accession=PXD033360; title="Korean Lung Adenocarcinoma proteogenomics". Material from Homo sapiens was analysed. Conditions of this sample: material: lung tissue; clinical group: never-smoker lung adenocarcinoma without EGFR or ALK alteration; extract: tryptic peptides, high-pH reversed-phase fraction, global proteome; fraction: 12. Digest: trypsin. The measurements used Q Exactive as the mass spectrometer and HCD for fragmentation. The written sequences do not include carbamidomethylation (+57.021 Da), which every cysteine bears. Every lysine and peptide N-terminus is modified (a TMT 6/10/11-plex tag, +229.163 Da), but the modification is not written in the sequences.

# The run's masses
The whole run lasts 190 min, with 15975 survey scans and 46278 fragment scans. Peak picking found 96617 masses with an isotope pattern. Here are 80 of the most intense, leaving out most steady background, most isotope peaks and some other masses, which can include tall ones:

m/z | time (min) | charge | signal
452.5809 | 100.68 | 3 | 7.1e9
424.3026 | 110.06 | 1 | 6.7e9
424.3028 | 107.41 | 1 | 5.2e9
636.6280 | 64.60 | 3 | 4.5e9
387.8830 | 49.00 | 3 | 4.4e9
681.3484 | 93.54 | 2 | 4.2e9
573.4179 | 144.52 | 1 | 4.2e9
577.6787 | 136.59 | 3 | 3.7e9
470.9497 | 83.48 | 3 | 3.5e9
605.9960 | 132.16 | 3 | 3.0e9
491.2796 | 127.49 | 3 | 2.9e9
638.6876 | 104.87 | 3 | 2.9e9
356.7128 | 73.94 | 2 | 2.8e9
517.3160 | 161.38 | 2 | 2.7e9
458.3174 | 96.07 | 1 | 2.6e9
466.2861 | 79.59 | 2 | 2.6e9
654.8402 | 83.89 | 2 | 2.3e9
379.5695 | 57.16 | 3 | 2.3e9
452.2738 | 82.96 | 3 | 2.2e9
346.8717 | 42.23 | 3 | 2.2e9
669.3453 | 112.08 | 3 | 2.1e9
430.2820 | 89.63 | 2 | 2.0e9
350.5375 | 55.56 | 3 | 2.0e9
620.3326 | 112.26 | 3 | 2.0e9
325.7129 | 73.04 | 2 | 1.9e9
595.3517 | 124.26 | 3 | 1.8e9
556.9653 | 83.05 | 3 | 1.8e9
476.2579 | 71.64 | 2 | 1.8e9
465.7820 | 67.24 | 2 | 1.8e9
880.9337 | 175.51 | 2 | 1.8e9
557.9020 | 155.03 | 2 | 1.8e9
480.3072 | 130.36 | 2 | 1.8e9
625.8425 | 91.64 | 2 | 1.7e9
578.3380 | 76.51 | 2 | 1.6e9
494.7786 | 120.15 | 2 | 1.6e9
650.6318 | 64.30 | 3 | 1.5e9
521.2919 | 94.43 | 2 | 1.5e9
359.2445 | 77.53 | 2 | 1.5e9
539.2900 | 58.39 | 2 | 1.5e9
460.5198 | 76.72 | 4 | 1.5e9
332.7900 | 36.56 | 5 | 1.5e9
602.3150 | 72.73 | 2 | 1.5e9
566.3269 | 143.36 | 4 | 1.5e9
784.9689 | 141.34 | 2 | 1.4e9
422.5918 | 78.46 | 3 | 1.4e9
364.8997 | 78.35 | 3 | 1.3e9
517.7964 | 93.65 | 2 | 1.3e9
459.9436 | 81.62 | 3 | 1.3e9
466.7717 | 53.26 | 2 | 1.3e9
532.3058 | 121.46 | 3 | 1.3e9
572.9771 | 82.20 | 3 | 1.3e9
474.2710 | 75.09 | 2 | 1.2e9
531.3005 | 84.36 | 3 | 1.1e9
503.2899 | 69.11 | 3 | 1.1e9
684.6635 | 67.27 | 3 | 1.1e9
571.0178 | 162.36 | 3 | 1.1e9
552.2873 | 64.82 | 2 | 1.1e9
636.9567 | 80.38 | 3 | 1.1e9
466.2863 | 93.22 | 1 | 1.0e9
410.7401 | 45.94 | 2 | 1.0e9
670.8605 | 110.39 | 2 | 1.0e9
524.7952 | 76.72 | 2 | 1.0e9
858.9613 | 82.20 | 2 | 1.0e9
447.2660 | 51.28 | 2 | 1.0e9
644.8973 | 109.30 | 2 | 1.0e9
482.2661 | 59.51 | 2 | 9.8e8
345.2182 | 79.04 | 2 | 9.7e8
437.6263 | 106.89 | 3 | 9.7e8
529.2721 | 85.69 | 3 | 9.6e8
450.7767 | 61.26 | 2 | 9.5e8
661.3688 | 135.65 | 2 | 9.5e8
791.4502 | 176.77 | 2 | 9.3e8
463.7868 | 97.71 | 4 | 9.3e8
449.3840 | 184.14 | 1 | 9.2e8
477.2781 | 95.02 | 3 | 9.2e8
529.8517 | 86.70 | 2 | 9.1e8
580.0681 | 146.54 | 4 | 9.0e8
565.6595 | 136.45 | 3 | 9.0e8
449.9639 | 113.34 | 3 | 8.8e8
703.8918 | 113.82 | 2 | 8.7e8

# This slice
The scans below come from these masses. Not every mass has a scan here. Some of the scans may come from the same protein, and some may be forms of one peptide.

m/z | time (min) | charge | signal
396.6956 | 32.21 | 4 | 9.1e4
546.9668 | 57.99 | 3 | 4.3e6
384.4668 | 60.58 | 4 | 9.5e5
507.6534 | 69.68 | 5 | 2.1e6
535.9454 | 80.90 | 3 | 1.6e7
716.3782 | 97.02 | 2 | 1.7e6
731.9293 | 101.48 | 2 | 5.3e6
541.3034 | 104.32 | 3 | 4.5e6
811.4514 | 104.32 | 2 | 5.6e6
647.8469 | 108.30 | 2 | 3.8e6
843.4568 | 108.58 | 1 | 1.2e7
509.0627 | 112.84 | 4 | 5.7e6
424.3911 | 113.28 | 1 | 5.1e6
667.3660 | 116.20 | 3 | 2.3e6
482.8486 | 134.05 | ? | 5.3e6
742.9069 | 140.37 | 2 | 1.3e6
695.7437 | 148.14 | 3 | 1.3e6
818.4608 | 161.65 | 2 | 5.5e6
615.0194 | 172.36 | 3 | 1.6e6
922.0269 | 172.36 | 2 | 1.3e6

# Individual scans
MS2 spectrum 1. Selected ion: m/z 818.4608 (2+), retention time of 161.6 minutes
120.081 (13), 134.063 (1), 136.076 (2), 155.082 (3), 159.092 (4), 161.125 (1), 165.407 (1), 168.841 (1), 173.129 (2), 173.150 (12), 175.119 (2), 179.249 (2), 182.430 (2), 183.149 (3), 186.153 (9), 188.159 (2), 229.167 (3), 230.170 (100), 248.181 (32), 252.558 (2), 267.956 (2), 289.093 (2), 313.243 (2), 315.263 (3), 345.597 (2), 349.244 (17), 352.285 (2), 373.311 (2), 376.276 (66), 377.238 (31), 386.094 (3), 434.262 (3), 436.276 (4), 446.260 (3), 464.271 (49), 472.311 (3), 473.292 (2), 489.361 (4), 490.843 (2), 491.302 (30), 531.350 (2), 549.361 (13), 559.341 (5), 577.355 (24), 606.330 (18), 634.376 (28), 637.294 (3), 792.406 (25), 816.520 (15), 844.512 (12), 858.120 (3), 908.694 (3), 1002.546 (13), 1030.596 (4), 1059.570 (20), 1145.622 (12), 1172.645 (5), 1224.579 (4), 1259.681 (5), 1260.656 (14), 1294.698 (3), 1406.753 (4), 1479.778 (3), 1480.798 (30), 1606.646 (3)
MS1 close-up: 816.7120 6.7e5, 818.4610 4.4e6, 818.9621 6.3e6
Suggested sequence: FSLGPIWDDK (99%)
Source protein: Collagen alpha-6(VI) chain (COL6A6, A6NMZ7)
Assigned peaks: 120.081 immonium F, 155.082 int(GP), 159.092 immonium W, 230.170 whole tag, 349.244 a1, 376.276 y1, 377.238 b1, 436.276 a2, 446.260 b2-H2O, 464.271 b2, 473.292 y2-H2O, 491.302 y2, 549.361 a3, 559.341 b3-H2O, 577.355 b3, 606.330 y3, 634.376 b4, 792.406 y4, 816.520 a6, 844.512 b6, 1002.546 y6, 1030.596 b7, 1059.570 y7, 1145.622 b8, 1172.645 y8, 1259.681 y9, 1260.656 b9

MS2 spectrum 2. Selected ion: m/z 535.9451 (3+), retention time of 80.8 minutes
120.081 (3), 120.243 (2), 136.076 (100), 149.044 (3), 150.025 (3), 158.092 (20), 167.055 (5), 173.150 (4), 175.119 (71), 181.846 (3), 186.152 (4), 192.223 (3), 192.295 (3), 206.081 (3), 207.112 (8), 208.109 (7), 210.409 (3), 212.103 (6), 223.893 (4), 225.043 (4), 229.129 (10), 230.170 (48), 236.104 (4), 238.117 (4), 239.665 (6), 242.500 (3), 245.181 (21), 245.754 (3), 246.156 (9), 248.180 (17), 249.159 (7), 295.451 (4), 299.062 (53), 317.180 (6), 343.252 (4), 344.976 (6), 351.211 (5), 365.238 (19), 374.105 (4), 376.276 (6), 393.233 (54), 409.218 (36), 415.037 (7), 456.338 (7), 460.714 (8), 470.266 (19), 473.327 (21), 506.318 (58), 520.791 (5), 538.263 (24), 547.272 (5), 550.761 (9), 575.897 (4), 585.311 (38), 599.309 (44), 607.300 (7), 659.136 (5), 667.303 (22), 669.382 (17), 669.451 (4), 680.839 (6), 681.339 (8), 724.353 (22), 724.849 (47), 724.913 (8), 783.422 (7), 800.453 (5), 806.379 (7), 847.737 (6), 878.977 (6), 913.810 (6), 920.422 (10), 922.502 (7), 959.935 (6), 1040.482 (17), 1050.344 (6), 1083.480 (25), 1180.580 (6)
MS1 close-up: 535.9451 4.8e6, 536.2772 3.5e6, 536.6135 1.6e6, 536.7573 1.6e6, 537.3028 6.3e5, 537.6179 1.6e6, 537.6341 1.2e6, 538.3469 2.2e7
Suggested sequence: YIYNREEYAR (99%)
Source protein: HLA class II histocompatibility antigen, DQ beta 1 chain (HLA-DQB1, P01920)
Assigned peaks: 136.076 immonium Y, 158.092 y1-NH3, 175.119 y1, 229.129 y2-NH3, 230.170 whole tag, 246.156 y2, 365.238 a1, 393.233 b1, 409.218 y3, 460.714 y7-NH3²⁺, 470.266 b5²⁺, 506.318 b2, 538.263 y4, 550.761 y8²⁺, 599.309 b7²⁺, 607.300 y9²⁺, 667.303 y5, 669.382 b3, 680.839 b8²⁺, 681.339 b8²⁺ iso1, 783.422 b4, 806.379 y6-NH3, 920.422 y7-NH3, 922.502 b5-NH3, 1083.480 y8-NH3, 1180.580 b7-NH3

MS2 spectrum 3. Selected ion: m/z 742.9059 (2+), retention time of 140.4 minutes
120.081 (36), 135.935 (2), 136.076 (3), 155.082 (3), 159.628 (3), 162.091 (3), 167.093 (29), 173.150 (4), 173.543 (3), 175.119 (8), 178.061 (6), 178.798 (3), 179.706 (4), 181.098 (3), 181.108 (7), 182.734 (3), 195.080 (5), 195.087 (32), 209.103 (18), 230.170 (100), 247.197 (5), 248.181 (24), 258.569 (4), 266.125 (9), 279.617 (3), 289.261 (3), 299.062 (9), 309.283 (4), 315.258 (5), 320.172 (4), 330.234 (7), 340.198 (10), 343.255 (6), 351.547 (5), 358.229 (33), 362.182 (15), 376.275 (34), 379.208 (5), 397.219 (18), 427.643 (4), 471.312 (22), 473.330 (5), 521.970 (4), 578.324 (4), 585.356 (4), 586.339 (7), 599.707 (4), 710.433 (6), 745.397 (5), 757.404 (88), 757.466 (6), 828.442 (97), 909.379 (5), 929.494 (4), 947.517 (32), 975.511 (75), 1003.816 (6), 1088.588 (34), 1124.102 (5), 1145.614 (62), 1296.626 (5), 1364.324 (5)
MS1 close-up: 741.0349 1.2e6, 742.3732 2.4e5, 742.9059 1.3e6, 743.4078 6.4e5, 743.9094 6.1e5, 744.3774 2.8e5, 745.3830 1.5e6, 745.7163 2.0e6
Suggested sequence: QLNGDAFIGHAL (99%)
Source protein: Collagen alpha-6(VI) chain (COL6A6, A6NMZ7)
Assigned peaks: 120.081 immonium F, 167.093 int(GH-CO), 181.108 int(HA-CO), 195.087 int(GH), 209.103 int(HA), 230.170 whole tag, 266.125 int(GHA), 330.234 a1, 340.198 y3, 358.229 b1, 379.208 y4-H2O, 397.219 y4, 471.312 b2, 585.356 b3, 757.404 b5, 828.442 b6, 947.517 a7, 975.511 b7, 1088.588 b8, 1145.614 b9

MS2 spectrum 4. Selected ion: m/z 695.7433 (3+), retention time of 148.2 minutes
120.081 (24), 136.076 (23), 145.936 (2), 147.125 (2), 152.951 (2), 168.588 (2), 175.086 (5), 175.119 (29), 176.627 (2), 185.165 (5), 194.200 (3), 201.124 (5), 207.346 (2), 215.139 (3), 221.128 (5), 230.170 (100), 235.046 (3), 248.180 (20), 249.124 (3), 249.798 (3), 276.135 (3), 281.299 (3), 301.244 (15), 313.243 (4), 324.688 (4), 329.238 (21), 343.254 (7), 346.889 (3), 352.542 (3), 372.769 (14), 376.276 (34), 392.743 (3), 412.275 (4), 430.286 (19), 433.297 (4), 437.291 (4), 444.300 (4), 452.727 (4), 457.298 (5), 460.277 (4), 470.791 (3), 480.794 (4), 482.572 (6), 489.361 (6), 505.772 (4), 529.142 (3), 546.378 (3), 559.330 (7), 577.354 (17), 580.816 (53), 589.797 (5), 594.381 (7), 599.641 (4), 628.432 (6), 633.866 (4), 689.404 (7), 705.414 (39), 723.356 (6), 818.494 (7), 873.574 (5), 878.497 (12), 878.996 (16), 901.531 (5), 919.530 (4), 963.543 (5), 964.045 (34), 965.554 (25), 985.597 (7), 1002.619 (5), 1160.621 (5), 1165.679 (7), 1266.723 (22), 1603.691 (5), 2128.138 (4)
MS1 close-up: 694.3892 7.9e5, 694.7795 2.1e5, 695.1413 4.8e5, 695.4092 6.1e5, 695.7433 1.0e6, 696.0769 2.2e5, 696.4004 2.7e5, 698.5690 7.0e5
Suggested sequence: VTFQLTYEEVLKR isolated at M+1 (99%)
Source protein: Inter-alpha-trypsin inhibitor heavy chain H1 (ITIH1, P19827)
Assigned peaks: 120.081 immonium F, 136.076 immonium Y, 175.119 y1, 230.170 whole tag, 301.244 a1, 329.238 b1, 372.769 y4²⁺, 412.275 b2-H2O, 430.286 b2, 437.291 y5²⁺, 577.354 b3, 628.432 y3-NH3, 633.866 y8²⁺, 689.404 prec-H2O³⁺, 705.414 b4, 818.494 b5, 873.574 y5, 878.497 y12²⁺, 878.996 y12²⁺ iso1, 901.531 b6-H2O, 985.597 y6-NH3, 1002.619 y6, 1165.679 y7, 1266.723 y8

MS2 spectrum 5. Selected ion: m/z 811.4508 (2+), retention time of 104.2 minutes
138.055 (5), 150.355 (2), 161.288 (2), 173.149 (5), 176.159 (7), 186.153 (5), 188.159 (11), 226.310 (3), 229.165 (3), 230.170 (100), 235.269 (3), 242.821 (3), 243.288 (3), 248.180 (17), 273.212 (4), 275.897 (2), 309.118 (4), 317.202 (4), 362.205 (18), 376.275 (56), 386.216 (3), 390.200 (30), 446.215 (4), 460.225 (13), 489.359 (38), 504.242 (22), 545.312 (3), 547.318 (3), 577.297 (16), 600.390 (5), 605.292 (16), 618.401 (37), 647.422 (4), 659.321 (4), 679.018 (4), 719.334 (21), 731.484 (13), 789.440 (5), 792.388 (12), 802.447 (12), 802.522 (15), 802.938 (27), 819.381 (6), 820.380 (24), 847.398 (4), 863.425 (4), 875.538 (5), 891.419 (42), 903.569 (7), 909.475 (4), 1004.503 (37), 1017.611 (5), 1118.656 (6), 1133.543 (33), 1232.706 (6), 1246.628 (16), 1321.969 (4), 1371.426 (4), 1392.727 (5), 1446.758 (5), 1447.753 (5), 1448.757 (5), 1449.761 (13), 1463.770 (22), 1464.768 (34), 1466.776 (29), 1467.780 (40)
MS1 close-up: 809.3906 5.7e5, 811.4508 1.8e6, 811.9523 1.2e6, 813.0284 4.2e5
Suggested sequence: CNTNTAIELK (99%)
Source protein: Histone acetyltransferase type B catalytic subunit (HAT1, O14929)
Assigned peaks: 230.170 whole tag, 362.205 a1, 376.275 y1, 390.200 b1, 489.359 y2, 504.242 b2, 577.297 a3, 600.390 y3-H2O, 605.292 b3, 618.401 y3, 719.334 b4, 731.484 y4, 792.388 a5, 802.447 prec-H2O²⁺, 802.522 y5, 802.938 prec-NH3²⁺, 820.380 b5, 863.425 a6, 891.419 b6, 903.569 y6, 1004.503 b7, 1017.611 y7, 1118.656 y8, 1133.543 b8, 1232.706 y9, 1246.628 b9

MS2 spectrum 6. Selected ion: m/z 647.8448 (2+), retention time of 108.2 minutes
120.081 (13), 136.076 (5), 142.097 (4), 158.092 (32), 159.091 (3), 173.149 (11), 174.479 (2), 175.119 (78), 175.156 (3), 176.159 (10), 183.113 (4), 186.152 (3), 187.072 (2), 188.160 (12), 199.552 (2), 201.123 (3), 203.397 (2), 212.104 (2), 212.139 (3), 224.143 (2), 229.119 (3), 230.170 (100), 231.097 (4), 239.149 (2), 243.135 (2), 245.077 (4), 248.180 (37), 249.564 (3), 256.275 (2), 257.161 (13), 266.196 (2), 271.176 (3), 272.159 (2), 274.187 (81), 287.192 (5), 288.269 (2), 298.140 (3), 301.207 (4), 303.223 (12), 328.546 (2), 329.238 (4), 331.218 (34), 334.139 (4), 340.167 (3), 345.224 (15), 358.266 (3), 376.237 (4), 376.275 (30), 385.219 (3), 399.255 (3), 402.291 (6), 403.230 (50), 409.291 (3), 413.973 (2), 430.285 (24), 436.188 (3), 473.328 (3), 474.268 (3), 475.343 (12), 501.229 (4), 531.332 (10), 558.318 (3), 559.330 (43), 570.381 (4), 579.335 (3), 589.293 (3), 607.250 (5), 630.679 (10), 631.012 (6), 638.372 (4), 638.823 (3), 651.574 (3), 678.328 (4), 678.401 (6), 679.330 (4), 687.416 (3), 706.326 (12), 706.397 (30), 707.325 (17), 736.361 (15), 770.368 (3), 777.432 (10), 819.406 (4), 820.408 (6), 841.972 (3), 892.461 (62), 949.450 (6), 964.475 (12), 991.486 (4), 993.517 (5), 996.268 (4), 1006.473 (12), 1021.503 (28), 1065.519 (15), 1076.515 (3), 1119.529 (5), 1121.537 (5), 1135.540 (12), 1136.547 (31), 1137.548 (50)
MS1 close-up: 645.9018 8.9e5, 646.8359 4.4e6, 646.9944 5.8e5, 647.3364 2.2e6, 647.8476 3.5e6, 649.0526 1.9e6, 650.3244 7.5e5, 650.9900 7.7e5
Suggested sequence: TVEFADEVR (99%)
Source protein: Fermitin family homolog 2 (FERMT2, Q96AC1)
Assigned peaks: 120.081 immonium F, 158.092 y1-NH3, 175.119 y1, 187.072 int(AD), 201.123 int(VE-CO), 229.119 int(VE), 230.170 whole tag, 245.077 int(DE), 257.161 y2-NH3, 274.187 y2, 303.223 a1, 331.218 b1, 334.139 int(FAD), 385.219 y3-H2O, 402.291 a2, 403.230 y3, 430.285 b2, 501.229 y4-NH3, 531.332 a3, 559.330 b3, 589.293 y5, 678.401 a4, 706.397 b4, 736.361 y6, 777.432 b5, 892.461 b6, 964.475 y8, 1021.503 b7

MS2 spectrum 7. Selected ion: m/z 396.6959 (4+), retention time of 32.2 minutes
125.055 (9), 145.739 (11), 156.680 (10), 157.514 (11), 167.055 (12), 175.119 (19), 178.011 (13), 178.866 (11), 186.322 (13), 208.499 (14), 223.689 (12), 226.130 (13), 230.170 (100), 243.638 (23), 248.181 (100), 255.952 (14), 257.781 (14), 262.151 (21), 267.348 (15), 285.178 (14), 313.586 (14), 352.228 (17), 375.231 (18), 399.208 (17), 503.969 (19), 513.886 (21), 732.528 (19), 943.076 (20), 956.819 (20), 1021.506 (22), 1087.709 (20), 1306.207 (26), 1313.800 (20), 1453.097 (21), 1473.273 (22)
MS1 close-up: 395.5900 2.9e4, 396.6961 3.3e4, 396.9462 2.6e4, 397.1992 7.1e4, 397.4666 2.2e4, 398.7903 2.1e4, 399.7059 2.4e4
Suggested sequence: no confident match

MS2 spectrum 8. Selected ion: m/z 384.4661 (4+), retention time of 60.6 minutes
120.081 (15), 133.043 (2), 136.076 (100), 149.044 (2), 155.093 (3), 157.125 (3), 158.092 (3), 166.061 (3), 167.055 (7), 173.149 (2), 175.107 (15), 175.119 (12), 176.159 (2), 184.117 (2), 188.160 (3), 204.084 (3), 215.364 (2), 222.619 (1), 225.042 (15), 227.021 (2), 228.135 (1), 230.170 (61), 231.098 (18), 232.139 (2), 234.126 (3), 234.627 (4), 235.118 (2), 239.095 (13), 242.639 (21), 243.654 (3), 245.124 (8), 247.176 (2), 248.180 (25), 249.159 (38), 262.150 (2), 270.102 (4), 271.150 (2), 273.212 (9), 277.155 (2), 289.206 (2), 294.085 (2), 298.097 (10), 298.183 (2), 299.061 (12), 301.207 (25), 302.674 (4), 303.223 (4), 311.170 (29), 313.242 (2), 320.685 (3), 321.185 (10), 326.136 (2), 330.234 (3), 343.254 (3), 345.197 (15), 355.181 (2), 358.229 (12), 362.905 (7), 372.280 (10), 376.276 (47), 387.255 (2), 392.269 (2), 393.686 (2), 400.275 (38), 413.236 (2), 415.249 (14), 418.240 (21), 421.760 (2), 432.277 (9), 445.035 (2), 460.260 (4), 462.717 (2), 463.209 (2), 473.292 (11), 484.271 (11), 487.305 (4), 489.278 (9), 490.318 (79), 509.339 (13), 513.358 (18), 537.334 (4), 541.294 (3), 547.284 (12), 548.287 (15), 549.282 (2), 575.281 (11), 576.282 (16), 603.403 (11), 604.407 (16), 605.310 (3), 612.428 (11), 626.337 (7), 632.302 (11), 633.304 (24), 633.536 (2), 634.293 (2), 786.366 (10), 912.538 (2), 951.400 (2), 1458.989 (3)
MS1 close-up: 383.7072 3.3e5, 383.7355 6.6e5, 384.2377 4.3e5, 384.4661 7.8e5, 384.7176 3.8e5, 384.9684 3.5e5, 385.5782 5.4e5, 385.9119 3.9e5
Suggested sequence: AVLVHCHAGVSR (99%)
Source protein: Dual specificity protein phosphatase 12 (DUSP12, Q9UNI6)
Assigned peaks: 133.043 immonium C(cam), 158.092 y1-NH3, 175.119 y1, 230.170 whole tag, 245.124 y2-NH3, 262.150 y2, 273.212 a1, 301.207 b1, 372.280 a2, 393.686 y7²⁺, 400.275 b2, 418.240 y4, 489.278 y5, 513.358 b3, 612.428 b4, 626.337 y6, 786.366 y7

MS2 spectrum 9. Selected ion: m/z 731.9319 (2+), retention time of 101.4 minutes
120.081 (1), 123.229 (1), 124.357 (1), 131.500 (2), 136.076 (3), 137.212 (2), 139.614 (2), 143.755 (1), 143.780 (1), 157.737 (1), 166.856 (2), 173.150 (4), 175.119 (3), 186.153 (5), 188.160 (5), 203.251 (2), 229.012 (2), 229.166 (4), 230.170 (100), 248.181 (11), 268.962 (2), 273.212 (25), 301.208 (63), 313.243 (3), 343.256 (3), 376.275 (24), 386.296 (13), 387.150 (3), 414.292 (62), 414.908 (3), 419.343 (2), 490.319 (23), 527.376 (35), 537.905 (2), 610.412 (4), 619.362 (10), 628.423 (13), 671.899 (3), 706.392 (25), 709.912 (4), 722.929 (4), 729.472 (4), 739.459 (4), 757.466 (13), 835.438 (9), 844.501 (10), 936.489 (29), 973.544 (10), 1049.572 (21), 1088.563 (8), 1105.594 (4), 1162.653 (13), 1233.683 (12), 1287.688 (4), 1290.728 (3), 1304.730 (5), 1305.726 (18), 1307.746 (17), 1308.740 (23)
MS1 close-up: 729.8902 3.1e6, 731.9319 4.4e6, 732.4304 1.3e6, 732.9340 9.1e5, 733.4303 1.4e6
Suggested sequence: AILTESENK (99%)
Source protein: Golgin subfamily A member 4 (GOLGA4, Q13439)
Assigned peaks: 230.170 whole tag, 273.212 a1, 301.208 b1, 376.275 y1, 386.296 a2, 414.292 b2, 490.319 y2, 527.376 b3, 610.412 b4-H2O, 619.362 y3, 628.423 b4, 706.392 y4, 722.929 prec-H2O²⁺, 729.472 a5, 739.459 b5-H2O, 757.466 b5, 835.438 y5, 844.501 b6, 936.489 y6, 973.544 b7, 1049.572 y7, 1162.653 y8

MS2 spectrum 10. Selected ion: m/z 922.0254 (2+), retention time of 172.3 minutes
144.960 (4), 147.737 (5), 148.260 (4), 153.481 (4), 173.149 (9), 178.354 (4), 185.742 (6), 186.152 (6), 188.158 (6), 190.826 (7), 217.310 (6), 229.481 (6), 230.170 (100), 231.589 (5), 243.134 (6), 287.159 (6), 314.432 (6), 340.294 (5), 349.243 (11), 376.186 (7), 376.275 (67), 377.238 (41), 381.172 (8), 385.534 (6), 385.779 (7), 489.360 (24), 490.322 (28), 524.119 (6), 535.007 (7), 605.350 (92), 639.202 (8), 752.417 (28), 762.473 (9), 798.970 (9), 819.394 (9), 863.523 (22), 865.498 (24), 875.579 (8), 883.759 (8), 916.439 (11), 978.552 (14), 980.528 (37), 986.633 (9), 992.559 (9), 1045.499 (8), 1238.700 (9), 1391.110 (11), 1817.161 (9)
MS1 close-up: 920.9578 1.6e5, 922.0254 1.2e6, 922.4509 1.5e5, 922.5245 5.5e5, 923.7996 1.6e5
Suggested sequence: FIDFIDTCLIK (99%)
Source protein: Misshapen-like kinase 1 (MINK1, Q8N4C8)
Assigned peaks: 230.170 whole tag, 349.243 a1, 376.186 int(IDF), 376.275 y1, 377.238 b1, 489.360 y2, 490.322 b2, 605.350 b3, 752.417 b4, 762.473 y4, 863.523 y5, 865.498 b5, 978.552 y6, 980.528 b6, 1238.700 y8

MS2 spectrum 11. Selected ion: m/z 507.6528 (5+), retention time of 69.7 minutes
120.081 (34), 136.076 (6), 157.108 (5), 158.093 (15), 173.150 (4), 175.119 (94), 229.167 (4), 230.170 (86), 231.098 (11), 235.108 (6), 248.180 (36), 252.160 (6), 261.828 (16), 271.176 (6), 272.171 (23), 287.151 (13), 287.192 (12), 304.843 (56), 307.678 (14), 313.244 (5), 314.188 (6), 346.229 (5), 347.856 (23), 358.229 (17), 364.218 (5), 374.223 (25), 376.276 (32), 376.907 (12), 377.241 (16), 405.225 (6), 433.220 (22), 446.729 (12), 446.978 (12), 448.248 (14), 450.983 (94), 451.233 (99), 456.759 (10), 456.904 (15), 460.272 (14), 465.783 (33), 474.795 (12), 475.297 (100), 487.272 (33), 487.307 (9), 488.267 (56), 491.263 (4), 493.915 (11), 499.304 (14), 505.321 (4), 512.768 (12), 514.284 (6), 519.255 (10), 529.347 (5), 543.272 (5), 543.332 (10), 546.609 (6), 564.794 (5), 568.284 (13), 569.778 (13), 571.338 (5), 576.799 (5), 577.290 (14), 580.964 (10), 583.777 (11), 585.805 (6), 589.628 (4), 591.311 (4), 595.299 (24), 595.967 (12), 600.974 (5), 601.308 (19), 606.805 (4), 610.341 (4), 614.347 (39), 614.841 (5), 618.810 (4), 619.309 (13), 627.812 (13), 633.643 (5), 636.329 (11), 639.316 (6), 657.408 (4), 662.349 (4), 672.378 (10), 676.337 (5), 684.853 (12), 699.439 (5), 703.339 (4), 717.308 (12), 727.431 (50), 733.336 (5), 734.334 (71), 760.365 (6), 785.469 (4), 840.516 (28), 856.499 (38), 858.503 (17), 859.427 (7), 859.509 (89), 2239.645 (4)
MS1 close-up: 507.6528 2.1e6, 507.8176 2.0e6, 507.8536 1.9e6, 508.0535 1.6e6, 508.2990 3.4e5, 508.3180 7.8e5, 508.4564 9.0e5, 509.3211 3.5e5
Suggested sequence: GSNMDFREPTEEERAQRPR (99%)
Source protein: Eukaryotic translation initiation factor 4H (EIF4H, Q15056)
Assigned peaks: 120.081 immonium F, 157.108 y1-H2O, 158.093 y1-NH3, 175.119 y1, 230.170 whole tag, 261.828 y6³⁺, 272.171 y2, 287.192 b1, 304.843 y7³⁺, 314.188 y5²⁺, 346.229 a2, 347.856 y8³⁺, 374.223 b2, 433.220 int(FRE), 448.248 y7-NH3²⁺, 456.759 y7²⁺, 456.904 y11³⁺, 460.272 a3, 488.267 b3, 512.768 y8-NH3²⁺, 519.255 b7²⁺, 576.799 y9-H2O²⁺, 577.290 y9-NH3²⁺, 583.777 b8²⁺, 585.805 y9²⁺, 591.311 a4, 600.974 y14³⁺, 610.341 y5-NH3, 619.309 b4, 627.812 y10-NH3²⁺, 636.329 y10²⁺, 639.316 y15³⁺, 676.337 y11-NH3²⁺, 684.853 y11²⁺, 717.308 b5-NH3, 734.334 b5

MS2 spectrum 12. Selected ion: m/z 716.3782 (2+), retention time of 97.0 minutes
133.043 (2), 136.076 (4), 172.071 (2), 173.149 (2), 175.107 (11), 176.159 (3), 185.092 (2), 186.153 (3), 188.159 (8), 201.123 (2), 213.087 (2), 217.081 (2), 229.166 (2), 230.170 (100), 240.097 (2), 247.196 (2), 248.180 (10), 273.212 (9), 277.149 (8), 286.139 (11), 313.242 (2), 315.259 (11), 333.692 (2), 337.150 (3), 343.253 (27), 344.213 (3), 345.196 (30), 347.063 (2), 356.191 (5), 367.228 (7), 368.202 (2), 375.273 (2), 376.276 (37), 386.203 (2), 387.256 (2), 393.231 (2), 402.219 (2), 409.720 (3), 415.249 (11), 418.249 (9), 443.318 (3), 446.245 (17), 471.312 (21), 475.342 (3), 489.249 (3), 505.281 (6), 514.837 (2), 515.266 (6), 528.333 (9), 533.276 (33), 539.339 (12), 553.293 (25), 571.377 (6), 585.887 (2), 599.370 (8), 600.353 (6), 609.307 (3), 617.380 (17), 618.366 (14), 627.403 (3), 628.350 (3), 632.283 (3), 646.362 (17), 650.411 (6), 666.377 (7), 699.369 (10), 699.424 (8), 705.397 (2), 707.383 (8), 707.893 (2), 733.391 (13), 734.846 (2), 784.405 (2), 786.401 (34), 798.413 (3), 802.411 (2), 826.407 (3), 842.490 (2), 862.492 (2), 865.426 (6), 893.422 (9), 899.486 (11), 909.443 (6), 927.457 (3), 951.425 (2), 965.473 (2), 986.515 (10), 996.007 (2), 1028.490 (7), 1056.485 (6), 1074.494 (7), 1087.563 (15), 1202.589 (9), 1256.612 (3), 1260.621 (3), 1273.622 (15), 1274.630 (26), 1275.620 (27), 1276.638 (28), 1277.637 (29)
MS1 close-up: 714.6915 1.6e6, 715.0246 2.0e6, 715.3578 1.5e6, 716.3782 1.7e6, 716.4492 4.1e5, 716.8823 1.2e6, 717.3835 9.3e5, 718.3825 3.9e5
Suggested sequence: DTSISCYK (99%)
Source protein: Fermitin family homolog 2 (FERMT2, Q96AC1)
Assigned peaks: 133.043 immonium C(cam), 136.076 immonium Y, 230.170 whole tag, 345.196 b1, 376.276 y1, 418.249 a2, 446.245 b2, 505.281 a3, 515.266 b3-H2O, 533.276 b3, 539.339 y2, 618.366 a4, 628.350 b4-H2O, 646.362 b4, 699.369 y3, 705.397 a5, 733.391 b5, 786.401 y4, 865.426 a6, 893.422 b6, 899.486 y5, 986.515 y6, 1028.490 a7, 1056.485 b7, 1087.563 y7

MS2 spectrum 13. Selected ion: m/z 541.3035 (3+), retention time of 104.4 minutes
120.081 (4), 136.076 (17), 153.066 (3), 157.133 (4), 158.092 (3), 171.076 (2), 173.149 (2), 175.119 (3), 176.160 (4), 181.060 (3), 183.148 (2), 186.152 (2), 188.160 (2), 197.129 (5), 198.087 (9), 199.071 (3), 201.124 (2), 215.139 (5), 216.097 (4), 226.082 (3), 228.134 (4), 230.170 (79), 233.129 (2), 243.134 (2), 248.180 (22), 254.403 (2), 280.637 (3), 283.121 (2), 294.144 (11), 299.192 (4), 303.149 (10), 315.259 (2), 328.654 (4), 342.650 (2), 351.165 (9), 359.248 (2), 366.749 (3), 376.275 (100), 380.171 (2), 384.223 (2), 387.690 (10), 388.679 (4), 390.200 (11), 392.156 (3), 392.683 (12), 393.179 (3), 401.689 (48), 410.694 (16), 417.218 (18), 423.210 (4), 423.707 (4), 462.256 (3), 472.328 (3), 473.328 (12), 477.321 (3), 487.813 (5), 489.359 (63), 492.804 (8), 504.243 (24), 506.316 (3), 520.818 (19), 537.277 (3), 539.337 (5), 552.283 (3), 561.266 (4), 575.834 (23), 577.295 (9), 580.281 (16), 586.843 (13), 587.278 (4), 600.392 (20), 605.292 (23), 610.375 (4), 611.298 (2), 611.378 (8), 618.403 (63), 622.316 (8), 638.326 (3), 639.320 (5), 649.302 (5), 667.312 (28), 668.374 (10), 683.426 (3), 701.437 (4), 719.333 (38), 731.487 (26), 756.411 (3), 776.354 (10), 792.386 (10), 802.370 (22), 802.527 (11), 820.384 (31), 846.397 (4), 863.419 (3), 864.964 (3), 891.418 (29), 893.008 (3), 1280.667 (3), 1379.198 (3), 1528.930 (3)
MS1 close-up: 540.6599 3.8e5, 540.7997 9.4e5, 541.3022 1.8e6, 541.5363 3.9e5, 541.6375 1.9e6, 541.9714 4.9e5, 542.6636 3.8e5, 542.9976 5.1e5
The same neutral mass as scan 5, in a different charge state and at about the same time. The peaks in common include that scan's b4, b5, b6, y1, y2, y3, y4 and y5.
Suggested sequence: CNTNTAIELK (99%)
Source protein: Histone acetyltransferase type B catalytic subunit (HAT1, O14929)
Assigned peaks: 198.087 int(NT-H2O), 215.139 int(IE-CO), 216.097 int(NT), 230.170 whole tag, 243.134 int(IE), 359.248 y1-NH3, 376.275 y1, 390.200 b1, 472.328 y2-NH3, 489.359 y2, 504.243 b2, 577.295 a3, 587.278 b3-H2O, 600.392 y3-H2O, 605.292 b3, 618.403 y3, 719.333 b4, 731.487 y4, 792.386 a5, 802.370 b5-H2O, 802.527 y5, 820.384 b5, 863.419 a6, 891.418 b6

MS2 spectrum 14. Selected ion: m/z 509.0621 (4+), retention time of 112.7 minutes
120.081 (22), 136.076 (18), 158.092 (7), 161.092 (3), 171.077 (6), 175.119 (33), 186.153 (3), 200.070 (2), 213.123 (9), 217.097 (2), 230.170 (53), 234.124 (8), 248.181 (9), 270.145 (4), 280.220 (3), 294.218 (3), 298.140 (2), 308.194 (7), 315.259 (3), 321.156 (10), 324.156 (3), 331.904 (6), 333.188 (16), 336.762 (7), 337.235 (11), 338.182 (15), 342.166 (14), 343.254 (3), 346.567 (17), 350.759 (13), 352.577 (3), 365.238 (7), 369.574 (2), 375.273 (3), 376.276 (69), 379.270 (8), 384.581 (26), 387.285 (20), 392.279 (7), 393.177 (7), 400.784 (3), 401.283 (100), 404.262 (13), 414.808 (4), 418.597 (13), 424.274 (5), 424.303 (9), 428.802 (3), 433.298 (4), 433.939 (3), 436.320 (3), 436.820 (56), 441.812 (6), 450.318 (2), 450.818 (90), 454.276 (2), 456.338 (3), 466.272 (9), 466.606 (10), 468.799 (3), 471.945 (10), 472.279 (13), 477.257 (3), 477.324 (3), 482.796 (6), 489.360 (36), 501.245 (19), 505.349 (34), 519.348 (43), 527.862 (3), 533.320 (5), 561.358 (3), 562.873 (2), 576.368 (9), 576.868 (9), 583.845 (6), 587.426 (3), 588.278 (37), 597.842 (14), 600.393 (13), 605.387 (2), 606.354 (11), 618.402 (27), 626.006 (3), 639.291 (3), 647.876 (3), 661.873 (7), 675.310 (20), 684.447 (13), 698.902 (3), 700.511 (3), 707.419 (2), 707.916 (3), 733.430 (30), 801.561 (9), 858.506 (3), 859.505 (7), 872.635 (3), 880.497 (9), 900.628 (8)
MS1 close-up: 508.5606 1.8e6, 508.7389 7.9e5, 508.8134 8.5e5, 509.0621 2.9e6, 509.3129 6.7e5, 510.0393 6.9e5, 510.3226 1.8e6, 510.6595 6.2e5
Suggested sequence: KLTVHNFDELK isolated at M+2 (99%)
Source protein: Collagen alpha-6(VI) chain (COL6A6, A6NMZ7)
Assigned peaks: 120.081 immonium F, 230.170 whole tag, 294.218 b1²⁺, 338.182 int(TVH), 346.567 b5³⁺, 350.759 b2²⁺, 376.276 y1, 384.581 b6³⁺, 392.279 b3-H2O²⁺, 401.283 b3²⁺, 441.812 b4-H2O²⁺, 450.818 b4²⁺, 471.945 b8³⁺, 472.279 b8³⁺ iso1, 489.360 y2, 519.348 b5²⁺, 576.368 b6²⁺, 576.868 b6²⁺ iso1, 587.426 b1, 600.393 y3-H2O, 618.402 y3, 698.902 b8-NH3²⁺, 700.511 b2, 707.419 b8²⁺, 707.916 b8²⁺ iso1, 733.430 y4, 801.561 b3, 872.635 a4, 880.497 y5, 900.628 b4

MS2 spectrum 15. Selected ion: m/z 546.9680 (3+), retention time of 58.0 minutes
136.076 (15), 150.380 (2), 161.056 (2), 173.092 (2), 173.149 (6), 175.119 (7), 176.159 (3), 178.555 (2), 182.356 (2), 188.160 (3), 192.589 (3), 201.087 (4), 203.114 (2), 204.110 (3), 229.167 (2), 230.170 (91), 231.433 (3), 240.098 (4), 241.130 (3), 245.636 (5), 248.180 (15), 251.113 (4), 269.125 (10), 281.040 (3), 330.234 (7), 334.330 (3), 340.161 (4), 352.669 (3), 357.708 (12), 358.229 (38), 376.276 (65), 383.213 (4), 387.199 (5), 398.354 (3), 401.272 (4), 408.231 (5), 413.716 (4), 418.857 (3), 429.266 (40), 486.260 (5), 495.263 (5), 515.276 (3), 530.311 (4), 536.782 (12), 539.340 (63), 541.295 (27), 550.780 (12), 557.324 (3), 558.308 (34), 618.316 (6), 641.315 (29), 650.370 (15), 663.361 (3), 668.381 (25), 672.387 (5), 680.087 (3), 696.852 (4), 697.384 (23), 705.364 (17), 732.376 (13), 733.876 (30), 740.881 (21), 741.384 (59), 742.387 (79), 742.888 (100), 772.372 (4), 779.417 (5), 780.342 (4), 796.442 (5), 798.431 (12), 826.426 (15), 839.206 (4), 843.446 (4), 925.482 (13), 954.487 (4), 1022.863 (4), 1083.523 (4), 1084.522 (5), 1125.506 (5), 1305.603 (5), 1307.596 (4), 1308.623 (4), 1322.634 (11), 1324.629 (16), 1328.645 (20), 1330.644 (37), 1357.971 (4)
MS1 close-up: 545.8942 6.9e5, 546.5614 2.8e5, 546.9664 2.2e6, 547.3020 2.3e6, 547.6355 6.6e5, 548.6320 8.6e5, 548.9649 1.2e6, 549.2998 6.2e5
Suggested sequence: QAEREQEYK (99%)
Source protein: Misshapen-like kinase 1 (MINK1, Q8N4C8)
Assigned peaks: 136.076 immonium Y, 230.170 whole tag, 330.234 a1, 357.708 b4²⁺, 358.229 b1, 376.276 y1, 401.272 a2, 413.716 b5-NH3²⁺, 429.266 b2, 486.260 b6²⁺, 530.311 a3, 539.340 y2, 541.295 y6²⁺, 550.780 b7²⁺, 558.308 b3, 650.370 y3-H2O, 668.381 y3, 697.384 b4-NH3, 779.417 y4-NH3, 796.442 y4, 826.426 b5-NH3, 843.446 b5, 925.482 y5, 954.487 b6-NH3, 1083.523 b7-NH3, 1084.522 b7-NH3 iso1

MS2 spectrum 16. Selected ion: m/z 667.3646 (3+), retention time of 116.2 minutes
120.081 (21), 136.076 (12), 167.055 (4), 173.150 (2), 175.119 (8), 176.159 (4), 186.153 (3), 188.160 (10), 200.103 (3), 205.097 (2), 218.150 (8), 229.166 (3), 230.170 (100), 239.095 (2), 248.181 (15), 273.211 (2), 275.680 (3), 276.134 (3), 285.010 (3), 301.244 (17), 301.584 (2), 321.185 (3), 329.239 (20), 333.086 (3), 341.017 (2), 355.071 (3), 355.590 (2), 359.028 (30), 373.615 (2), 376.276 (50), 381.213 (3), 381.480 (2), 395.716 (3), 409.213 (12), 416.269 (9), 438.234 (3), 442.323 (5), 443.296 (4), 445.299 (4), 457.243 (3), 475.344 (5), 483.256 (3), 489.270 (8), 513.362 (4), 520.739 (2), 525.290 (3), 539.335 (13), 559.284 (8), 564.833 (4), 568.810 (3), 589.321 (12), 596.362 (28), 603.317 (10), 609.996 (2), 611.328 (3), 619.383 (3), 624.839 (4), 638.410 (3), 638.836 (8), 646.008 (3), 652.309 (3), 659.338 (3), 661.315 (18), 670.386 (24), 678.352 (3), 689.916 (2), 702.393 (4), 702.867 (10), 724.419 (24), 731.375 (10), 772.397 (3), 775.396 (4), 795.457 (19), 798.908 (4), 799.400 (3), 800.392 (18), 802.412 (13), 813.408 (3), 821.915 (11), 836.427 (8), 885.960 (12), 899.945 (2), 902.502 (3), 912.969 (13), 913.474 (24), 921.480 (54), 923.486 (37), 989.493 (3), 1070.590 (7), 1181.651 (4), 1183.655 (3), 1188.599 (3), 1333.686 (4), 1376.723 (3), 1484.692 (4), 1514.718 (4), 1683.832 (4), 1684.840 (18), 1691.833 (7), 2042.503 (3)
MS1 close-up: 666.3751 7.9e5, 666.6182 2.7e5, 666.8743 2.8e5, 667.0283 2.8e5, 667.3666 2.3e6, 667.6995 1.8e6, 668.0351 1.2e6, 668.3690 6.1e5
Suggested sequence: VCGDRIFGAAGAGYK (99%)
Source protein: Inositol polyphosphate 1-phosphatase (INPP1, P49441)
Assigned peaks: 120.081 immonium F, 136.076 immonium Y, 200.103 int(GAA), 205.097 int(FG), 230.170 whole tag, 276.134 int(FGA), 301.244 a1, 329.239 b1, 333.086 int(CGD), 376.276 y1, 409.213 b5²⁺, 457.243 b6-NH3²⁺, 489.270 b2, 539.335 y2, 559.284 b8-NH3²⁺, 596.362 y3, 603.317 b9²⁺, 638.836 b10²⁺, 661.315 b4, 670.386 y11²⁺, 702.867 b12²⁺, 724.419 y5, 731.375 b13²⁺, 795.457 y6, 799.400 b5-H2O, 800.392 b5-NH3, 836.427 y14²⁺, 913.474 b6-NH3, 1070.590 y9, 1183.655 y10, 1188.599 b9-NH3, 1333.686 b11

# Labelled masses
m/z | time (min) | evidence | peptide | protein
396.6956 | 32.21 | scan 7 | not assigned | -
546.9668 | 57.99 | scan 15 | QAEREQEYK | MINK1
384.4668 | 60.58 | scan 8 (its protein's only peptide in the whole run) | AVLVHCHAGVSR | DUSP12 (rests on one peptide)
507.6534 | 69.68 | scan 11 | GSNMDFREPTEEERAQRPR | EIF4H
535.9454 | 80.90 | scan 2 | YIYNREEYAR | HLA-DQB1
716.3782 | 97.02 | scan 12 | DTSISCYK | FERMT2
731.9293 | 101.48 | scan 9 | AILTESENK | GOLGA4
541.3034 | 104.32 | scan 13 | CNTNTAIELK | HAT1
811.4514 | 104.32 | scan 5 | CNTNTAIELK | HAT1
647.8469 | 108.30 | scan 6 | TVEFADEVR | FERMT2
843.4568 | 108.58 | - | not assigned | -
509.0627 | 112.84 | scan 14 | KLTVHNFDELK isolated at M+2 | COL6A6
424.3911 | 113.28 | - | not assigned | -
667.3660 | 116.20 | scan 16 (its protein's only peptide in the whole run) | VCGDRIFGAAGAGYK | INPP1 (rests on one peptide)
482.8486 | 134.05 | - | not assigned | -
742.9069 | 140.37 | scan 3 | QLNGDAFIGHAL | COL6A6
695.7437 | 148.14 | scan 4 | VTFQLTYEEVLKR isolated at M+1 | ITIH1
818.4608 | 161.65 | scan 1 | FSLGPIWDDK | COL6A6
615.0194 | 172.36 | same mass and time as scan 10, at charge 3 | FIDFIDTCLIK | MINK1
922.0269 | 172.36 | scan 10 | FIDFIDTCLIK | MINK1

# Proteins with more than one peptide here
- Scans 1, 3 and 14: 3 peptides of Collagen alpha-6(VI) chain (COL6A6, A6NMZ7). These scans cover residues 1155-1165, 2054-2065 and 2118-2127 of its 2263 residues.
- Scans 6 and 12: 2 peptides of Fermitin family homolog 2 (FERMT2, Q96AC1). These scans cover residues 401-408 and 625-633 of its 680 residues.
- Scans 10 and 15: 2 peptides of Misshapen-like kinase 1 (MINK1, Q8N4C8). These scans cover residues 262-272 and 444-452 of its 1332 residues.